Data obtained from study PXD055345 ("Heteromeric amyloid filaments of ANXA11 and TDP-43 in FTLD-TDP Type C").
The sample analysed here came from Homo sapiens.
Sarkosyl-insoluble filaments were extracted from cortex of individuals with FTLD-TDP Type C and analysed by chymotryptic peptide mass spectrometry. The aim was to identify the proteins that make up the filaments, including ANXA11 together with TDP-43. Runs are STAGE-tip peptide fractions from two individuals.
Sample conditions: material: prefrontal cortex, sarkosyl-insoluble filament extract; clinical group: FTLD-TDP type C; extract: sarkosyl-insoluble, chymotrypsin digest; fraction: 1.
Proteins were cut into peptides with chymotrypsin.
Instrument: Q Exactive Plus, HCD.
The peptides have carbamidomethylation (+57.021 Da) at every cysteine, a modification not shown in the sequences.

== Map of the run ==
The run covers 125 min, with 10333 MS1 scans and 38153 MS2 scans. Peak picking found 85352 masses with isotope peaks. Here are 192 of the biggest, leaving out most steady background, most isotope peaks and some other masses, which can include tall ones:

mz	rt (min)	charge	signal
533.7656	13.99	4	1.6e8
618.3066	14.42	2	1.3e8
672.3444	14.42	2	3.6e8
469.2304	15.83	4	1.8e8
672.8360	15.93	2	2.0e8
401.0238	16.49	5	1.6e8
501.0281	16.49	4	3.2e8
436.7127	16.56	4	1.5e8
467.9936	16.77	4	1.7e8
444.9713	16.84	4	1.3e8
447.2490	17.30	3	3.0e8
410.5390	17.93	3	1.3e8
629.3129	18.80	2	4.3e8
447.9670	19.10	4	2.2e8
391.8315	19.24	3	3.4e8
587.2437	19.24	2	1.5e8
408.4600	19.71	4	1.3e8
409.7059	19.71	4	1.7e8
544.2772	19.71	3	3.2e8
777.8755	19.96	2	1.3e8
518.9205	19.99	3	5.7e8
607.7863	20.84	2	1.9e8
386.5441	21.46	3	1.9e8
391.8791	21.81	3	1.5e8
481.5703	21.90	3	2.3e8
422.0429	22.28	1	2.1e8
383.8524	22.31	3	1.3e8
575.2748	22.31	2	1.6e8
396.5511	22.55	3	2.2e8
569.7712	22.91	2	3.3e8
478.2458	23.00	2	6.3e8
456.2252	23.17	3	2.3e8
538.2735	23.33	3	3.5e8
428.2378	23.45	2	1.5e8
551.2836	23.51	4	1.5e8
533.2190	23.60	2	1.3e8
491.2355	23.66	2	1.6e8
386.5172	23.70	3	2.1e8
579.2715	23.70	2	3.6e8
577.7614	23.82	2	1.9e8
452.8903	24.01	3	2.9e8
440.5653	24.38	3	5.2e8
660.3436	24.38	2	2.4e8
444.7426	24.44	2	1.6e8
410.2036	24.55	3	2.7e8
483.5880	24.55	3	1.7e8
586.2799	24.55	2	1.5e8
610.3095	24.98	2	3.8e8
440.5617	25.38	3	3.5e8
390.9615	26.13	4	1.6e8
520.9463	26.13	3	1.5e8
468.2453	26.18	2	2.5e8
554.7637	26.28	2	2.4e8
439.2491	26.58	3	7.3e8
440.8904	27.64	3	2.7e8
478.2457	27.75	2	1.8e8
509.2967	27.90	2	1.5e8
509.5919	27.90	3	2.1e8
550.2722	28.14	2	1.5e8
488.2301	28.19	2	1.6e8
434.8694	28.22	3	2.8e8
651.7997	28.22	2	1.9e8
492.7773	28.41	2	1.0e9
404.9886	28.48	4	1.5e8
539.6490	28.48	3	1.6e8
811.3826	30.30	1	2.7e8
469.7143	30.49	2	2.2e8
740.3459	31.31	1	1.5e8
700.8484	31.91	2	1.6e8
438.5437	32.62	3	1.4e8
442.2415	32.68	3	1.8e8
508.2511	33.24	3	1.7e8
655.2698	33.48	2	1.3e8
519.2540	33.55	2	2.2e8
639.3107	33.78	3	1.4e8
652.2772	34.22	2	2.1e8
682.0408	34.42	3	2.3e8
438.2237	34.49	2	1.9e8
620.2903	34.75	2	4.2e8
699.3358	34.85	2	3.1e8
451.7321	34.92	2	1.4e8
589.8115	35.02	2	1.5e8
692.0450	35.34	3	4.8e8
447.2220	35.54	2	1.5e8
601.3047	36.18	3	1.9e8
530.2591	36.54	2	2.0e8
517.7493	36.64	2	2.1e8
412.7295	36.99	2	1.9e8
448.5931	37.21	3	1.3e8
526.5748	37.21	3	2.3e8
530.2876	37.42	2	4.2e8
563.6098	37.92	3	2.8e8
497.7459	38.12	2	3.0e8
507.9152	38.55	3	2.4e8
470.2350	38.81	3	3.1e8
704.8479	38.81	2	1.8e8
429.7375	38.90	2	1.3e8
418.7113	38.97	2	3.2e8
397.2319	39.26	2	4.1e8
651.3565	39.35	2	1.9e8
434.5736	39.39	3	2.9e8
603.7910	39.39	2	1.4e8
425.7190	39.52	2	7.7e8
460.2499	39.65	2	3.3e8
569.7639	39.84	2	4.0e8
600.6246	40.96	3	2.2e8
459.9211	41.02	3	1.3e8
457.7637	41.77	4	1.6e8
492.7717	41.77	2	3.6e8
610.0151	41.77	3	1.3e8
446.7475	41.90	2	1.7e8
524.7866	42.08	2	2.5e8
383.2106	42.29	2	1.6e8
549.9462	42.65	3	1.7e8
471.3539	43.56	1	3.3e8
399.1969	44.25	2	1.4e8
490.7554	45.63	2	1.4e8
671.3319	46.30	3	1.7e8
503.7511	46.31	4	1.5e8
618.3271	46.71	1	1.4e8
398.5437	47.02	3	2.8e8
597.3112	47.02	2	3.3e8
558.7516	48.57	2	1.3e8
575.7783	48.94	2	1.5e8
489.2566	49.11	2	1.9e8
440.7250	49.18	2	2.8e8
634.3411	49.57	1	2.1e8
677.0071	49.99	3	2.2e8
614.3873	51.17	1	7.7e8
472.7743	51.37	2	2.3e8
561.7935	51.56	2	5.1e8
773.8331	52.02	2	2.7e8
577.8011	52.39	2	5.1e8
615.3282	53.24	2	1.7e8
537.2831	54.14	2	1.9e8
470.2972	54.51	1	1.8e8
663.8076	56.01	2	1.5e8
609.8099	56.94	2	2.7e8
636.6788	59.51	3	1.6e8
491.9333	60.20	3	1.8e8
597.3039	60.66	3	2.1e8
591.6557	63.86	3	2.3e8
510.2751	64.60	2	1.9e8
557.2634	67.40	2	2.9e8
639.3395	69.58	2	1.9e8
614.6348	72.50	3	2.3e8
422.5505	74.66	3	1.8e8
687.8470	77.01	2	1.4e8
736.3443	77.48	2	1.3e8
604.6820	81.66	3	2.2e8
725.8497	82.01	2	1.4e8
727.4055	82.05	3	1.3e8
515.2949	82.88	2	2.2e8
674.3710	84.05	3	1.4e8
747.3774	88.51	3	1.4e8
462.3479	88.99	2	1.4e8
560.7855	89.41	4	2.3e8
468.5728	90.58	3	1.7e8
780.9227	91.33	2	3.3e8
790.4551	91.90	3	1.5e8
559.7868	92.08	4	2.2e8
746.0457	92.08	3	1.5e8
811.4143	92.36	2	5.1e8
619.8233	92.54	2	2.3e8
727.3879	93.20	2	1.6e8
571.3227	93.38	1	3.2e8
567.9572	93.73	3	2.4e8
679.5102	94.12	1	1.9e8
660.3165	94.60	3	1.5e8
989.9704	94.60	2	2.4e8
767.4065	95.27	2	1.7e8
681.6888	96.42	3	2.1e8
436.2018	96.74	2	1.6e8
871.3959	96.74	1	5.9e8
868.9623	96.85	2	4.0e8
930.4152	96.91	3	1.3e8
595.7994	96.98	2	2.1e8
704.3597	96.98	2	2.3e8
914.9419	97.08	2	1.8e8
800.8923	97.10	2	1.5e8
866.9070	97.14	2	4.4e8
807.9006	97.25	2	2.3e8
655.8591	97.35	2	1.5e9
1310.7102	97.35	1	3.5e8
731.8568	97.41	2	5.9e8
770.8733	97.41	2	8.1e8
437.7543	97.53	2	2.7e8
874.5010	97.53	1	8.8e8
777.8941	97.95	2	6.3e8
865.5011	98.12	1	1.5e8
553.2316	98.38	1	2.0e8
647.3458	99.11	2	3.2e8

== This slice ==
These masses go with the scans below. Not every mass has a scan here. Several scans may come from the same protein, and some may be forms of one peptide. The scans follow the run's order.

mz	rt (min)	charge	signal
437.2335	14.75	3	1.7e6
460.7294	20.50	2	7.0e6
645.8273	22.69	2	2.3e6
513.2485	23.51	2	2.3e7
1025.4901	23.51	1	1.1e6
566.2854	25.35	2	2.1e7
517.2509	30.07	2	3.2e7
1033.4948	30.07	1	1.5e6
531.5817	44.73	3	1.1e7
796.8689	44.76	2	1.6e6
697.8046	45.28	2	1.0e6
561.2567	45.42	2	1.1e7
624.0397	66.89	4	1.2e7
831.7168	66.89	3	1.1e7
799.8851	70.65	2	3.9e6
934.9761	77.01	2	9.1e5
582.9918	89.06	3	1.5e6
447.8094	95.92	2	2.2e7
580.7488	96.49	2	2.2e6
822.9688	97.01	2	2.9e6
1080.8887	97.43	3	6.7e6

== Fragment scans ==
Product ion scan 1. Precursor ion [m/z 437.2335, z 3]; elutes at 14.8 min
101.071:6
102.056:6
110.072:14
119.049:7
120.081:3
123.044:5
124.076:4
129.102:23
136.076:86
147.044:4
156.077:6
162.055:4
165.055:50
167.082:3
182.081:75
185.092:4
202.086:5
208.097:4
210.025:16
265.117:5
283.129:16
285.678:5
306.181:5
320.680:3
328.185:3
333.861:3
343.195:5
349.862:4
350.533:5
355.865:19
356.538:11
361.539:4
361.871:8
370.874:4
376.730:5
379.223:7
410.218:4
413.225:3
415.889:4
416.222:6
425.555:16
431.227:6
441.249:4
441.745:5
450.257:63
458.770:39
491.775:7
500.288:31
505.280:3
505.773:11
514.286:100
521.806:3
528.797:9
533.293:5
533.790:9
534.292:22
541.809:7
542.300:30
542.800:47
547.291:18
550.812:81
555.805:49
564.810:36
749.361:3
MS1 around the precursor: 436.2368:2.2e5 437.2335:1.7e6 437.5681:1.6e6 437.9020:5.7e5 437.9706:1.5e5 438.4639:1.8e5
Ion assignments: 101.071 [Imm-Q] | 102.056 [Imm-E] | 136.076 [Imm-Y] | 182.081 [y1] | 265.117 [y2-H2O] | 283.129 [y2] | 285.678 [b4++] | 376.730 [b6-H2O++] | 431.227 [parent-H2O+++] | 441.249 [b7-H2O++] | 441.745 [b7-NH3++] | 450.257 [b7++] | 505.280 [b8-H2O++] | 505.773 [b8-NH3++] | 514.286 [b8++] | 555.805 [b9-H2O++] | 564.810 [b9++]
Ranking:
  RKERISEQTY (prob. 90%)

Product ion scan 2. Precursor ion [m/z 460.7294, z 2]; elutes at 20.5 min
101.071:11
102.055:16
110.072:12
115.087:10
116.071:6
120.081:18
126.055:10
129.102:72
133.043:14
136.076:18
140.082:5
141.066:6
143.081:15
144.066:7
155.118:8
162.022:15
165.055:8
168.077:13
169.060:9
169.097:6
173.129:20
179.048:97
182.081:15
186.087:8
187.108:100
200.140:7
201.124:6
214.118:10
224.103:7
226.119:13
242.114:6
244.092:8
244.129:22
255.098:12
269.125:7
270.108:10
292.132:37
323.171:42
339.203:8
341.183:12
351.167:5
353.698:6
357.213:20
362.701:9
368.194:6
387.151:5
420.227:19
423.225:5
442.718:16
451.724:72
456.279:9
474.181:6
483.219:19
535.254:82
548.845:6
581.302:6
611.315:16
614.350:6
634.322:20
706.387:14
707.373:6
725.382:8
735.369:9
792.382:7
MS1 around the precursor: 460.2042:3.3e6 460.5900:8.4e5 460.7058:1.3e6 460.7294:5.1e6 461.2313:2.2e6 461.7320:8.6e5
Ion assignments: 101.071 [a1] | 133.043 [Imm-C(cam)] | 168.077 [b2-H2O] | 169.060 [b2-NH3] | 173.129 [int. TV-CO] | 179.048 [y1] | 186.087 [b2] | 201.124 [int. TV] | 244.129 [int. DK] | 269.125 [b3-H2O] | 270.108 [b3-NH3] | 292.132 [y2] | 357.213 [int. DKL] | 362.701 [b7-H2O++] | 420.227 [y3] | 451.724 [parent-H2O++] | 456.279 [int. VDKL] | 483.219 [b5-H2O] | 535.254 [y4] | 611.315 [b6-H2O] | 634.322 [y5] | 725.382 [b7-NH3] | 735.369 [y6]
Ranking:
  QGTVDKLC (prob. 99%)

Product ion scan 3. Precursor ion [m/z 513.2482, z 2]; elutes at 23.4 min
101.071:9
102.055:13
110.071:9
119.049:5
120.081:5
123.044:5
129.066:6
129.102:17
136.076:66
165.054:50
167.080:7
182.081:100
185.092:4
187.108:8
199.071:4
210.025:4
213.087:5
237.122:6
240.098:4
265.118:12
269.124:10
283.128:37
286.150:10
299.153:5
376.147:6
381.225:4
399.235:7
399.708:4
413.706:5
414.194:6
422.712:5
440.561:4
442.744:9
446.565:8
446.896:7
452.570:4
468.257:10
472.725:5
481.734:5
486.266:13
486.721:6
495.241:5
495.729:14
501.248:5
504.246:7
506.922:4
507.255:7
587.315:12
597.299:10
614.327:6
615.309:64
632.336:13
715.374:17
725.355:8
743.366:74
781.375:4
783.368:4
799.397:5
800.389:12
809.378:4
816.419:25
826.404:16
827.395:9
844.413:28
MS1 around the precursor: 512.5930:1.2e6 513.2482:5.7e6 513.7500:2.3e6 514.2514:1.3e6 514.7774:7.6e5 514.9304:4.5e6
Against scan 1, the neutral mass is about 284.20 Da lighter. The peaks in common include that scan's y1 and y2. Moved by the same mass, divided by the ion's charge: scan 1's b9++ to 422.712 (b7++ here).
Ion assignments: 101.071 [Imm-Q] | 102.055 [a1] | 136.076 [Imm-Y] | 182.081 [y1] | 265.118 [y2-H2O] | 269.124 [b2-NH3] | 283.128 [y2] | 286.150 [b2] | 299.153 [b5-H2O++] | 381.225 [b3-H2O] | 399.235 [b3] | 413.706 [b7-H2O++] | 414.194 [b7-NH3++] | 422.712 [b7++] | 468.257 [b4-H2O] | 486.266 [b4] | 504.246 [parent-H2O++] | 587.315 [a5] | 597.299 [b5-H2O] | 615.309 [b5] | 715.374 [a6] | 725.355 [b6-H2O] | 743.366 [b6] | 816.419 [a7] | 826.404 [b7-H2O] | 827.395 [b7-NH3] | 844.413 [b7]
Ranking:
  ERISEQTY (prob. 99%)

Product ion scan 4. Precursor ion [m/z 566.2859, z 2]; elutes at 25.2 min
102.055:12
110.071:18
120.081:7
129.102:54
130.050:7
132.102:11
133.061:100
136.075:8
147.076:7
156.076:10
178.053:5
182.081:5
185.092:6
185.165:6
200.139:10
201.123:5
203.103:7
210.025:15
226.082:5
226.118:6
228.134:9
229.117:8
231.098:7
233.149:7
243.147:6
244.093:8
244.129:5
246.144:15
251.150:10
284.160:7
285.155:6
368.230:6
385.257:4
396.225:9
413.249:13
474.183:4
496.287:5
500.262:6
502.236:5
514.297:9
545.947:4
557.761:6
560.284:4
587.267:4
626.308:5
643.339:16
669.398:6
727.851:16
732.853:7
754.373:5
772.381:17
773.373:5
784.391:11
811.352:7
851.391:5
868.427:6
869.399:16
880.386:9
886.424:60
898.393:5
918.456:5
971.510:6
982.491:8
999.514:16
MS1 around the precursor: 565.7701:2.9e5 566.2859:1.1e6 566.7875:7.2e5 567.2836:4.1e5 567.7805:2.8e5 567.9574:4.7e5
Ion assignments: 102.055 [Imm-E] | 133.061 [y1] | 203.103 [int. TE-CO] | 226.082 [int. EN-H2O] | 226.118 [b2-NH3] | 228.134 [y2-H2O] | 229.117 [y2-NH3] | 231.098 [int. TE] | 243.147 [b2] | 244.093 [int. EN] | 246.144 [y2] | 285.155 [int. NGI] | 385.257 [a4] | 396.225 [b4-NH3] | 413.249 [b4] | 474.183 [int. TEEN] | 496.287 [b5-H2O] | 500.262 [b9++] | 514.297 [b5] | 626.308 [b6-NH3] | 643.339 [b6] | 754.373 [b7-H2O] | 772.381 [b7] | 869.399 [b8-NH3] | 886.424 [b8] | 971.510 [a9] | 999.514 [b9]
Ranking:
  KNGITEENLN (prob. 99%)

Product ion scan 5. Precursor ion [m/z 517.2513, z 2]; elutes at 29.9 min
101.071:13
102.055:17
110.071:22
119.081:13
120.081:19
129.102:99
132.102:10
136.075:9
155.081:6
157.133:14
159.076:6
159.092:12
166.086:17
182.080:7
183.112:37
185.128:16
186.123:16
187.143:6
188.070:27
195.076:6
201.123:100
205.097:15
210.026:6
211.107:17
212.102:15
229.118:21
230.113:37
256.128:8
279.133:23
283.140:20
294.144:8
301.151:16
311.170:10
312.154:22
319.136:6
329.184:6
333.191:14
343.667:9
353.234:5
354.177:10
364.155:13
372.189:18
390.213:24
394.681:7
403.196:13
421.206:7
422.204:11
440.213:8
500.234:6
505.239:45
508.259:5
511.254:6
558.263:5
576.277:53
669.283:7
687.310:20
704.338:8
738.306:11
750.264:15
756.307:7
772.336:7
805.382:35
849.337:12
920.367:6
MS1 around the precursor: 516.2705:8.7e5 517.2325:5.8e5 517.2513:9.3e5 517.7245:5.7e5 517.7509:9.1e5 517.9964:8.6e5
Ion assignments: 101.071 [Imm-Q] | 102.055 [a1] | 159.092 [Imm-W] | 186.123 [int. GK] | 201.123 [a2] | 205.097 [y1] | 211.107 [b2-H2O] | 212.102 [int. TQ-H2O] | 229.118 [b2] | 230.113 [int. TQ] | 283.140 [int. TQA-H2O] | 301.151 [int. TQA] | 311.170 [int. VTQ-H2O] | 312.154 [b3-H2O] | 329.184 [int. VTQ] | 333.191 [y2] | 372.189 [int. AN[Deamidated]GK] | 390.213 [y3] | 394.681 [y7-NH3++] | 403.196 [y7++] | 440.213 [b4-H2O] | 505.239 [y4] | 511.254 [b5-H2O] | 576.277 [y5] | 687.310 [y6-NH3] | 704.338 [y6] | 805.382 [y7]
Ranking:
  EVTQAN[Deamidated]GKW (prob. 99%)

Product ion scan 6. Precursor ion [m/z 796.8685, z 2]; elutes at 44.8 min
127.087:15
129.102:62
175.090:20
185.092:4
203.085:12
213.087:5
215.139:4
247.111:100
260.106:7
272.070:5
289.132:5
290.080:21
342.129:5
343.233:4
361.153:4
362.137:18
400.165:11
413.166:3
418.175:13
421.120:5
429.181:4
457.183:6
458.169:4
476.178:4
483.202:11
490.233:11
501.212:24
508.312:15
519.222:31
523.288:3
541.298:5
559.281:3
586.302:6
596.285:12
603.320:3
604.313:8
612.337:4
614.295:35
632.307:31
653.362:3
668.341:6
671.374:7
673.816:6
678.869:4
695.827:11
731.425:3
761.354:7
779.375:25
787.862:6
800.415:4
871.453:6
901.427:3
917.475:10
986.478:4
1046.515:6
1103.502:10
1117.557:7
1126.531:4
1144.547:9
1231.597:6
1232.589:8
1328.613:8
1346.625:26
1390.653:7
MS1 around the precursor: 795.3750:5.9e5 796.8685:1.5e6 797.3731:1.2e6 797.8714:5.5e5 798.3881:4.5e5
Ion assignments: 175.090 [a2] | 185.092 [int. DP-CO] | 203.085 [b2] | 213.087 [int. DP] | 247.111 [y2] | 260.106 [b3] | 361.153 [b4] | 362.137 [y3] | 458.169 [b5-H2O] | 476.178 [b5] | 490.233 [y4] | 559.281 [y10++] | 603.320 [y5] | 673.816 [b13++] | 695.827 [y13++] | 761.354 [y14++] | 787.862 [parent-H2O++] | 917.475 [y8] | 1046.515 [y9] | 1103.502 [b11] | 1117.557 [y10] | 1231.597 [b12] | 1232.589 [y11] | 1328.613 [b13-H2O] | 1346.625 [b13] | 1390.653 [y13]
Ranking:
  AMGTDAEGEKIKDPM (prob. 99%)

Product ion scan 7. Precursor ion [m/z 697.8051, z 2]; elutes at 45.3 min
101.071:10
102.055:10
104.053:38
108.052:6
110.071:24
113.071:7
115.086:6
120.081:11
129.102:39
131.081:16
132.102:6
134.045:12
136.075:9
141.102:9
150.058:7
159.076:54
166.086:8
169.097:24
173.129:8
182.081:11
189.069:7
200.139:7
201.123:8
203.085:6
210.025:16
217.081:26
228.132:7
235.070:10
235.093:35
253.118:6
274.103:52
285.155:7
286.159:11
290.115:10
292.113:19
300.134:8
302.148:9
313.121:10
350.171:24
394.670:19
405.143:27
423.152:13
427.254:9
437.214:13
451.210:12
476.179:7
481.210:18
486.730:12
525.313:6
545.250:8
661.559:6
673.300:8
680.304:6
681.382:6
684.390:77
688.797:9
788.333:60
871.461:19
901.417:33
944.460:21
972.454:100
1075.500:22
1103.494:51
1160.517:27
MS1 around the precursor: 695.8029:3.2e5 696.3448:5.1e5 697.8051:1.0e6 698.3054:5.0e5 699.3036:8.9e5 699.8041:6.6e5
Ion assignments: 101.071 [Imm-Q] | 102.055 [Imm-E] | 104.053 [Imm-M] | 131.081 [int. GT-CO] | 134.045 [y1] | 159.076 [int. GT] | 189.069 [int. MG] | 203.085 [int. AM] | 217.081 [y2-H2O] | 235.093 [y2] | 274.103 [y3-H2O] | 290.115 [int. MGT] | 292.113 [y3] | 394.670 [b6++] | 405.143 [y4-H2O] | 423.152 [y4] | 451.210 [b7++] | 476.179 [y5-H2O] | 486.730 [b8++] | 545.250 [b4] | 673.300 [b5] | 688.797 [parent-H2O++] | 788.333 [b6] | 901.417 [b7] | 944.460 [a8] | 972.454 [b8] | 1075.500 [a9] | 1103.494 [b9] | 1160.517 [b10]
Ranking:
  CRVEQDLAMGTD (prob. 99%)

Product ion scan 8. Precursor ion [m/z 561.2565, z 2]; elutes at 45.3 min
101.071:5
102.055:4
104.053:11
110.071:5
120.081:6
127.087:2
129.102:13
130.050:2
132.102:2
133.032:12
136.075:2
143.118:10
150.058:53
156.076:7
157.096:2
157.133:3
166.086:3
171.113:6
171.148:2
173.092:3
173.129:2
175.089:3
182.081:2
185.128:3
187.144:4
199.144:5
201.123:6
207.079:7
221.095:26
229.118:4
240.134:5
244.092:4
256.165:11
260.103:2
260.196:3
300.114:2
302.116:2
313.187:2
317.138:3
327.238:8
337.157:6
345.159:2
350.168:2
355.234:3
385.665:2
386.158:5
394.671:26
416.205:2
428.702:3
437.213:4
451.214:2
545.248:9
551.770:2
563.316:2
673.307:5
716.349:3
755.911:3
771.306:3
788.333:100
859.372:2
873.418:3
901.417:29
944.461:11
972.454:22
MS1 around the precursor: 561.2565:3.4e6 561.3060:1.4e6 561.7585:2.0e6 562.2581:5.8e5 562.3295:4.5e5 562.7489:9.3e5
Against scan 7, this peptide measures about 273.10 Da lighter. Shared peaks include scan 7's b4, b5, b6, b6++, b7, b7++ and b8. Shifted by that mass: scan 7's y4 to 150.058 (y1 here).
Ion assignments: 101.071 [Imm-Q] | 102.055 [Imm-E] | 104.053 [Imm-M] | 150.058 [y1] | 157.133 [int. LA-CO] | 185.128 [int. LA] | 201.123 [int. VE-CO] | 221.095 [y2] | 229.118 [int. VE] | 244.092 [int. QD] | 300.114 [b2-NH3] | 317.138 [b2] | 337.157 [b5++] | 385.665 [b6-H2O++] | 386.158 [b6-NH3++] | 394.671 [b6++] | 416.205 [b3] | 451.214 [b7++] | 545.248 [b4] | 673.307 [b5] | 771.306 [b6-NH3] | 788.333 [b6] | 873.418 [a7] | 901.417 [b7] | 944.461 [a8] | 972.454 [b8]
Ranking:
  CRVEQDLAM (prob. 99%)

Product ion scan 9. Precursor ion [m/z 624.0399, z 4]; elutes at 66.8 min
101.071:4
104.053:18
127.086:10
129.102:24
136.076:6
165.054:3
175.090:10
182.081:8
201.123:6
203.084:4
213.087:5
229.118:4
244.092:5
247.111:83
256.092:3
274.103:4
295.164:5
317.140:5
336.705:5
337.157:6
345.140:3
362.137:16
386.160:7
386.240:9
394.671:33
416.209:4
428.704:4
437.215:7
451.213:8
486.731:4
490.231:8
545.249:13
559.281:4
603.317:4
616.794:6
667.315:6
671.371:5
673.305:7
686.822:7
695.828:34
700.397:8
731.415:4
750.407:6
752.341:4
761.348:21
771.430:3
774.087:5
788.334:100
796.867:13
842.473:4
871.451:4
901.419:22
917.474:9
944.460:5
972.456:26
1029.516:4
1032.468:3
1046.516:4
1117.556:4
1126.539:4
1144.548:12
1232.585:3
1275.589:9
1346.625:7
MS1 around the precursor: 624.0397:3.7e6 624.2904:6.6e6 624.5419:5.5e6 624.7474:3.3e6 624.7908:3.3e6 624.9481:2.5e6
Against scan 6, this peptide measures about 900.41 Da heavier. Shared peaks include scan 6's y5, y8, y9, y10, y10++, y11, y13++ and y14++.
Ion assignments: 101.071 [Imm-Q] | 104.053 [Imm-M] | 175.090 [int. AM-CO] | 201.123 [int. VE-CO] | 203.084 [int. AM] | 213.087 [int. DP] | 229.118 [int. VE] | 244.092 [int. QD] | 247.111 [y2] | 256.092 [int. GTD-H2O] | 274.103 [int. GTD] | 317.140 [b2] | 337.157 [b5++] | 345.140 [int. GTDA] | 362.137 [y3] | 386.160 [b6-NH3++] | 394.671 [b6++] | 416.209 [b3] | 451.213 [b7++] | 486.731 [b8++] | 490.231 [y4] | 545.249 [b4] | 559.281 [y10++] | 603.317 [y5] | 616.794 [y11++] | 667.315 [y12++] | 673.305 [b5] | 686.822 [y13-H2O++] | 695.828 [y13++] | 731.415 [y6] | 752.341 [y14-H2O++] | 761.348 [y14++] | 788.334 [b6] | 796.867 [y15++] | 901.419 [b7] | 917.474 [y8] | 944.460 [a8] | 972.456 [b8] | 1046.516 [y9] | 1117.556 [y10] | 1232.585 [y11]
Ranking:
  CRVEQDLAMGTDAEGEKIKDPM (prob. 99%)

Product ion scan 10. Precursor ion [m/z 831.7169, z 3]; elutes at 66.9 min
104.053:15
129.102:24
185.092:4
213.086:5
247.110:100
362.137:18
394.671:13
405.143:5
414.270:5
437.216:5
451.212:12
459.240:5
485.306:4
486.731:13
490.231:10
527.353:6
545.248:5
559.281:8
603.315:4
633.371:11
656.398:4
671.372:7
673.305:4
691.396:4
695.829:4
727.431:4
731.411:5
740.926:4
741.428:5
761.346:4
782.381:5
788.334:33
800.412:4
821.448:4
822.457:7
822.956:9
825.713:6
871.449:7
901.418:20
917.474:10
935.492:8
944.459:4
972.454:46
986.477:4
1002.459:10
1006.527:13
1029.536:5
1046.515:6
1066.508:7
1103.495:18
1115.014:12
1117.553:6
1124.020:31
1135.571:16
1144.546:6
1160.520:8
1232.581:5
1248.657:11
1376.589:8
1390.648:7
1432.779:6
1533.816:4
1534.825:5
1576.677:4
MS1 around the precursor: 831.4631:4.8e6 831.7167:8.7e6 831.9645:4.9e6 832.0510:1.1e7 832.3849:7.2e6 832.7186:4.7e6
The same neutral mass as scan 9, in a different charge state and at about the same time. Shared peaks include that scan's y6, y8, y9, y10, y10++, y11, y13++ and y14++.
Ion assignments: 104.053 [Imm-M] | 185.092 [int. DP-CO] | 213.086 [int. DP] | 247.110 [y2] | 362.137 [y3] | 394.671 [b6++] | 405.143 [int. MGTD] | 451.212 [b7++] | 459.240 [y8++] | 485.306 [int. KIKD] | 486.731 [b8++] | 490.231 [y4] | 545.248 [b4] | 559.281 [y10++] | 603.315 [y5] | 673.305 [b5] | 695.829 [y13++] | 731.411 [y6] | 761.346 [y14++] | 788.334 [b6] | 825.713 [parent-H2O+++] | 901.418 [b7] | 917.474 [y8] | 944.459 [a8] | 972.454 [b8] | 1002.459 [b18++] | 1046.515 [y9] | 1066.508 [b19++] | 1103.495 [b9] | 1115.014 [b20-H2O++] | 1117.553 [y10] | 1124.020 [b20++] | 1160.520 [b10] | 1232.581 [y11] | 1376.589 [b12] | 1390.648 [y13] | 1576.677 [b14]
Ranking:
  CRVEQDLAMGTDAEGEKIKDPM (prob. 99%)

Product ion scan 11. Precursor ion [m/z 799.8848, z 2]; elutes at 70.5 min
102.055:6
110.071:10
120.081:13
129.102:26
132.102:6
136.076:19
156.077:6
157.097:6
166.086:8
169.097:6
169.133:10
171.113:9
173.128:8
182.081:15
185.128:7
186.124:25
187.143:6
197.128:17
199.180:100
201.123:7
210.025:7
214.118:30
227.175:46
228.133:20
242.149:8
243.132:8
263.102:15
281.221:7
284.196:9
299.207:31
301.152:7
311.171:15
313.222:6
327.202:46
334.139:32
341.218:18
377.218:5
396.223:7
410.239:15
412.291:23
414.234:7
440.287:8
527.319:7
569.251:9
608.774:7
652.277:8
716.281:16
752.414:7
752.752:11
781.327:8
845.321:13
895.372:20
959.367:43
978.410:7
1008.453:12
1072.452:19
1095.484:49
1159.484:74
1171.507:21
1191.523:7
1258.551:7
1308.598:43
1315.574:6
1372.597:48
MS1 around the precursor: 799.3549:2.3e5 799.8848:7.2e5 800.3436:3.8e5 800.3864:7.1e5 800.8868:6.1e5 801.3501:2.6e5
Ion assignments: 102.055 [Imm-E] | 129.102 [int. GV-CO] | 136.076 [Imm-Y] | 157.097 [int. GV] | 171.113 [int. LG] | 173.128 [int. SL-CO] | 182.081 [y1] | 199.180 [a2] | 201.123 [int. SL] | 214.118 [int. GGV] | 227.175 [b2] | 228.133 [int. LN] | 284.196 [b3] | 301.152 [int. GGVS] | 313.222 [a4] | 327.202 [int. LGGV] | 341.218 [b4] | 412.291 [a5] | 414.234 [int. VSLN] | 440.287 [b5] | 527.319 [b6] | 569.251 [y4] | 716.281 [y5] | 781.327 [y6-CH4SO] | 845.321 [y6] | 895.372 [y7-CH4SO] | 959.367 [y7] | 1008.453 [y8-CH4SO] | 1072.452 [y8] | 1095.484 [y9-CH4SO] | 1159.484 [y9] | 1258.551 [y10] | 1308.598 [y12-CH4SO] | 1315.574 [y11] | 1372.597 [y12]
Ranking:
  ILGGVSLNEM[Oxidation]RCAY (prob. 99%)

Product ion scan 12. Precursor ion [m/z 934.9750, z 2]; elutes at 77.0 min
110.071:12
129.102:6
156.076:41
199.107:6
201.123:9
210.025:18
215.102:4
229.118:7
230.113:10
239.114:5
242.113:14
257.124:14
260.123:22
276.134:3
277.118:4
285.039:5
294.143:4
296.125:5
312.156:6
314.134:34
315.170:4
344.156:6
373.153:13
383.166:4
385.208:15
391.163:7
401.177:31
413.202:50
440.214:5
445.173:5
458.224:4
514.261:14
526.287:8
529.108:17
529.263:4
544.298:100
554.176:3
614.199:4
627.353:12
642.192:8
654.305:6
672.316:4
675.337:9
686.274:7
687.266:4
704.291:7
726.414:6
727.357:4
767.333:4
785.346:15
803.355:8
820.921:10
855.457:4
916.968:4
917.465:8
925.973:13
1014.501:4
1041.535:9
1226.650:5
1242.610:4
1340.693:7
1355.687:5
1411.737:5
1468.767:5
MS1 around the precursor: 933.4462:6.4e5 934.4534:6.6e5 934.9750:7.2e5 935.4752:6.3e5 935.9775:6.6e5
Relative to scan 5, this peptide measures about 835.45 Da heavier. Recurring here: scan 5's b2. Shifted by that mass, divided by the ion's charge: that scan's y4 to 1340.693 (y12 here), y5 to 1411.737 (y13 here), y7++ to 820.921 (y15++ here).
Ion assignments: 110.071 [Imm-H] | 156.076 [y1] | 201.123 [a2] | 229.118 [b2] | 239.114 [y2-H2O] | 257.124 [y2] | 312.156 [b3-H2O] | 344.156 [y3] | 383.166 [y4-H2O] | 401.177 [y4] | 440.214 [b4-H2O] | 458.224 [b4] | 514.261 [y5] | 529.263 [b5] | 726.414 [y7] | 820.921 [y15++] | 855.457 [y8] | 925.973 [parent-H2O++] | 1014.501 [b9] | 1041.535 [y9] | 1226.650 [y11] | 1242.610 [b11] | 1340.693 [y12] | 1355.687 [b12] | 1411.737 [y13] | 1468.767 [b13]
Ranking:
  EVTQANGKWEVLIGSTH (prob. 99%)

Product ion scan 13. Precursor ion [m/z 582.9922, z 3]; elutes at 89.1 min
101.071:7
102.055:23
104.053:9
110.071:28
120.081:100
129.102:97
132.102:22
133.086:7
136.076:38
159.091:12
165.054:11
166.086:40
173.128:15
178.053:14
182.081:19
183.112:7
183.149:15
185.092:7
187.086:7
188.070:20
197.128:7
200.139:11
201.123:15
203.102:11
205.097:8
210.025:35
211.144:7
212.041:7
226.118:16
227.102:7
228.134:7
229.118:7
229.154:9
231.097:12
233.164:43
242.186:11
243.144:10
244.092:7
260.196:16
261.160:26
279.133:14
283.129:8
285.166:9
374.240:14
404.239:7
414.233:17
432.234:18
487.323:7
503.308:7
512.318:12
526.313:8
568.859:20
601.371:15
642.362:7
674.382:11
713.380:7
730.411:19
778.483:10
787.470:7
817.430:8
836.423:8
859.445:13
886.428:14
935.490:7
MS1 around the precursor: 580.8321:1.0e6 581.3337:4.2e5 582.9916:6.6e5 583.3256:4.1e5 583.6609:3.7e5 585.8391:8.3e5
Ion assignments: 102.055 [Imm-E] | 120.081 [Imm-F] | 132.102 [y1] | 233.164 [a2] | 242.186 [y2-H2O] | 260.196 [y2] | 261.160 [b2] | 374.240 [b3] | 414.233 [int. LKN[Deamidated]G] | 487.323 [y4] | 601.371 [y5] | 674.382 [b6] | 713.380 [y6-NH3] | 730.411 [y6] | 787.470 [b7] | 817.430 [y14++] | 859.445 [y7]
Ranking:
  IFLKN[Deamidated]GITEENLNKL (prob. 90%)

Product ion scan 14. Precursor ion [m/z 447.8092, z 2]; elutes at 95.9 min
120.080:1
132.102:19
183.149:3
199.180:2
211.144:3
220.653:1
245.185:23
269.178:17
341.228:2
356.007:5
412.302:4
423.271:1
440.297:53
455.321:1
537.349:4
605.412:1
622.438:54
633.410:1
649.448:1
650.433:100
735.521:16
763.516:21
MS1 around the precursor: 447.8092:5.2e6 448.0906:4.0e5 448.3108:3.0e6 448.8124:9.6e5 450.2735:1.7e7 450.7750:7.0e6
Ion assignments: 132.102 [y1] | 183.149 [int. PI-CO] | 211.144 [int. PI] | 220.653 [b4++] | 245.185 [y2] | 269.178 [b5++] | 341.228 [b3] | 412.302 [a4] | 423.271 [b4-NH3] | 440.297 [b4] | 455.321 [y4] | 537.349 [b5] | 622.438 [a6] | 633.410 [b6-NH3] | 650.433 [b6] | 735.521 [a7] | 763.516 [b7]
Ranking:
  RAIVPILL (prob. 98%)

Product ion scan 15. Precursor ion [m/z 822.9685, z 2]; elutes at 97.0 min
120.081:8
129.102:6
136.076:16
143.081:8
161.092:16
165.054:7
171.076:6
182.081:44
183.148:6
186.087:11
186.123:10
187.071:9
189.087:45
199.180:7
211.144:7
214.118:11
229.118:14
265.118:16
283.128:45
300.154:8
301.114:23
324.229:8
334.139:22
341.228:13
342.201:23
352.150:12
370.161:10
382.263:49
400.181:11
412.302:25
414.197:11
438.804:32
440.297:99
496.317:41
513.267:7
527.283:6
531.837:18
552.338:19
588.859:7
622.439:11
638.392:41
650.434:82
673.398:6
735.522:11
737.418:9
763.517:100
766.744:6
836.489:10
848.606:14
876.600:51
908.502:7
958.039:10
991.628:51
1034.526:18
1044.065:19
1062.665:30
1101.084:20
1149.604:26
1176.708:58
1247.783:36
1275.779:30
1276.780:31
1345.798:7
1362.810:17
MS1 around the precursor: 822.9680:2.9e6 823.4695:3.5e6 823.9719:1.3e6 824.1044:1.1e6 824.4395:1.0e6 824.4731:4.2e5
Relative to scan 14, the neutral mass is about 750.32 Da heavier. Recurring here: scan 14's b3, b4, b6 and b7.
Ion assignments: 136.076 [Imm-Y] | 161.092 [int. ST-CO] | 171.076 [int. ST-H2O] | 182.081 [y1] | 183.148 [int. PI-CO] | 186.087 [int. AN] | 186.123 [int. NV-CO] | 187.071 [int. DA] | 189.087 [int. ST] | 211.144 [int. PI] | 214.118 [int. NV] | 229.118 [int. LD] | 265.118 [y2-H2O] | 283.128 [y2] | 300.154 [int. LDA] | 301.114 [int. DAN] | 324.229 [int. PIL] | 341.228 [b3] | 342.201 [int. LLD] | 352.150 [y3-H2O] | 370.161 [y3] | 382.263 [b7++] | 400.181 [int. DANV] | 412.302 [a4] | 414.197 [int. LDAN] | 438.804 [b8++] | 440.297 [b4] | 496.317 [b9++] | 531.837 [b10++] | 552.338 [int. PILLD] | 588.859 [b11++] | 622.439 [a6] | 638.392 [b12++] | 650.434 [b6] | 673.398 [b13-NH3++] | 735.522 [a7] | 763.517 [b7] | 848.606 [a8] | 876.600 [b8] | 991.628 [b9] | 1062.665 [b10] | 1176.708 [b11] | 1247.783 [a12] | 1275.779 [b12] | 1276.780 [b12 iso1] | 1362.810 [b13]
Ranking:
  RAIVPILLDANVSTY (prob. 99%)

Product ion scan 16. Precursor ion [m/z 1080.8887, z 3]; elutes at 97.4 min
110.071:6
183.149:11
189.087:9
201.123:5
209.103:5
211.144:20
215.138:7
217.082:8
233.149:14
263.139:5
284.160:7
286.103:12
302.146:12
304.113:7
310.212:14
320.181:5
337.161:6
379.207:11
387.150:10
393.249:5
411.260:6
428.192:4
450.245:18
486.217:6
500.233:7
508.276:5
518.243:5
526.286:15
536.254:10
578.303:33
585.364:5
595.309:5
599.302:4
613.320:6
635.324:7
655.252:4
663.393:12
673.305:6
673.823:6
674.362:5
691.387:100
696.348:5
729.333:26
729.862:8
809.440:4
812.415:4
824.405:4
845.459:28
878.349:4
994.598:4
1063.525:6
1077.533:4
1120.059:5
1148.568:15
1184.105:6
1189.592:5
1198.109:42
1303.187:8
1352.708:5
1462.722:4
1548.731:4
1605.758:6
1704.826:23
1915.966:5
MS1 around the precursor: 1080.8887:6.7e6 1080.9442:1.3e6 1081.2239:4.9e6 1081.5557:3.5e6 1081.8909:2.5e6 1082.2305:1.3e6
Ion assignments: 110.071 [Imm-H] | 183.149 [int. IP-CO] | 189.087 [int. ST] | 201.123 [int. VT] | 209.103 [int. HA] | 211.144 [int. IP] | 215.138 [y2-H2O] | 217.082 [int. SE] | 233.149 [y2] | 286.103 [int. TDS-H2O] | 304.113 [int. TDS] | 310.212 [int. VPI] | 320.181 [y3] | 337.161 [int. QHA] | 379.207 [b3] | 411.260 [int. PIVT] | 450.245 [b4] | 518.243 [y5-H2O] | 526.286 [int. PIVTD] | 536.254 [y5] | 578.303 [b5] | 613.320 [int. PIVTDS] | 635.324 [y6] | 655.252 [int. PPEDSE] | 663.393 [a6] | 674.362 [b6-NH3] | 691.387 [b6] | 729.862 [b13++] | 845.459 [y8] | 1063.525 [b19++] | 1120.059 [b20++] | 1148.568 [b21++] | 1189.592 [b22-NH3++] | 1198.109 [b22++] | 1352.708 [b25++]
Ranking:
  IQHAQIPPEDSEIITNMAHLGVPIVTDSTL selected as M+1 (prob. 90%)

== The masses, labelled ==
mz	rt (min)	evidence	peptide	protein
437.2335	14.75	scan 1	RKERISEQTY	STXBP1
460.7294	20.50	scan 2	QGTVDKLC	STXBP1
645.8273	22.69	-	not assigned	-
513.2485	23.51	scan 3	ERISEQTY	STXBP1
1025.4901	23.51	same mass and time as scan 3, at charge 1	ERISEQTY	STXBP1
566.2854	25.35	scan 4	KNGITEENLN	STXBP1
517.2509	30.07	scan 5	EVTQAN[Deamidated]GKW	STXBP1
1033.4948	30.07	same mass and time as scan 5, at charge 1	EVTQAN[Deamidated]GKW	STXBP1
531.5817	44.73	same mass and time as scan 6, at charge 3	AMGTDAEGEKIKDPM	STXBP1
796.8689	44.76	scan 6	AMGTDAEGEKIKDPM	STXBP1
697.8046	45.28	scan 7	CRVEQDLAMGTD	STXBP1
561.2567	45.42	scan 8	CRVEQDLAM	STXBP1
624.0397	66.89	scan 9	CRVEQDLAMGTDAEGEKIKDPM	STXBP1
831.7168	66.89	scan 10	CRVEQDLAMGTDAEGEKIKDPM	STXBP1
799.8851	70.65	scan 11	ILGGVSLNEM[Oxidation]RCAY	STXBP1
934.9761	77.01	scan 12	EVTQANGKWEVLIGSTH	STXBP1
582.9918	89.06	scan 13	IFLKN[Deamidated]GITEENLNKL	STXBP1
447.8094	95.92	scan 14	RAIVPILL	STXBP1
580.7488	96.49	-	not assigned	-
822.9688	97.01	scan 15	RAIVPILLDANVSTY	STXBP1
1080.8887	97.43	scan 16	IQHAQIPPEDSEIITNMAHLGVPIVTDSTL selected as M+1	STXBP1

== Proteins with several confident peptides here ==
- Scans 1, 2, 3, 4, 5, 6, 7, 8, 9, 10, 11, 12, 13, 14, 15 and 16: 15 peptides of Syntaxin-binding protein 1 (STXBP1, P61764). These scans cover residues 359-402, 412-456, 464-473 and 541-571 of its 594 residues.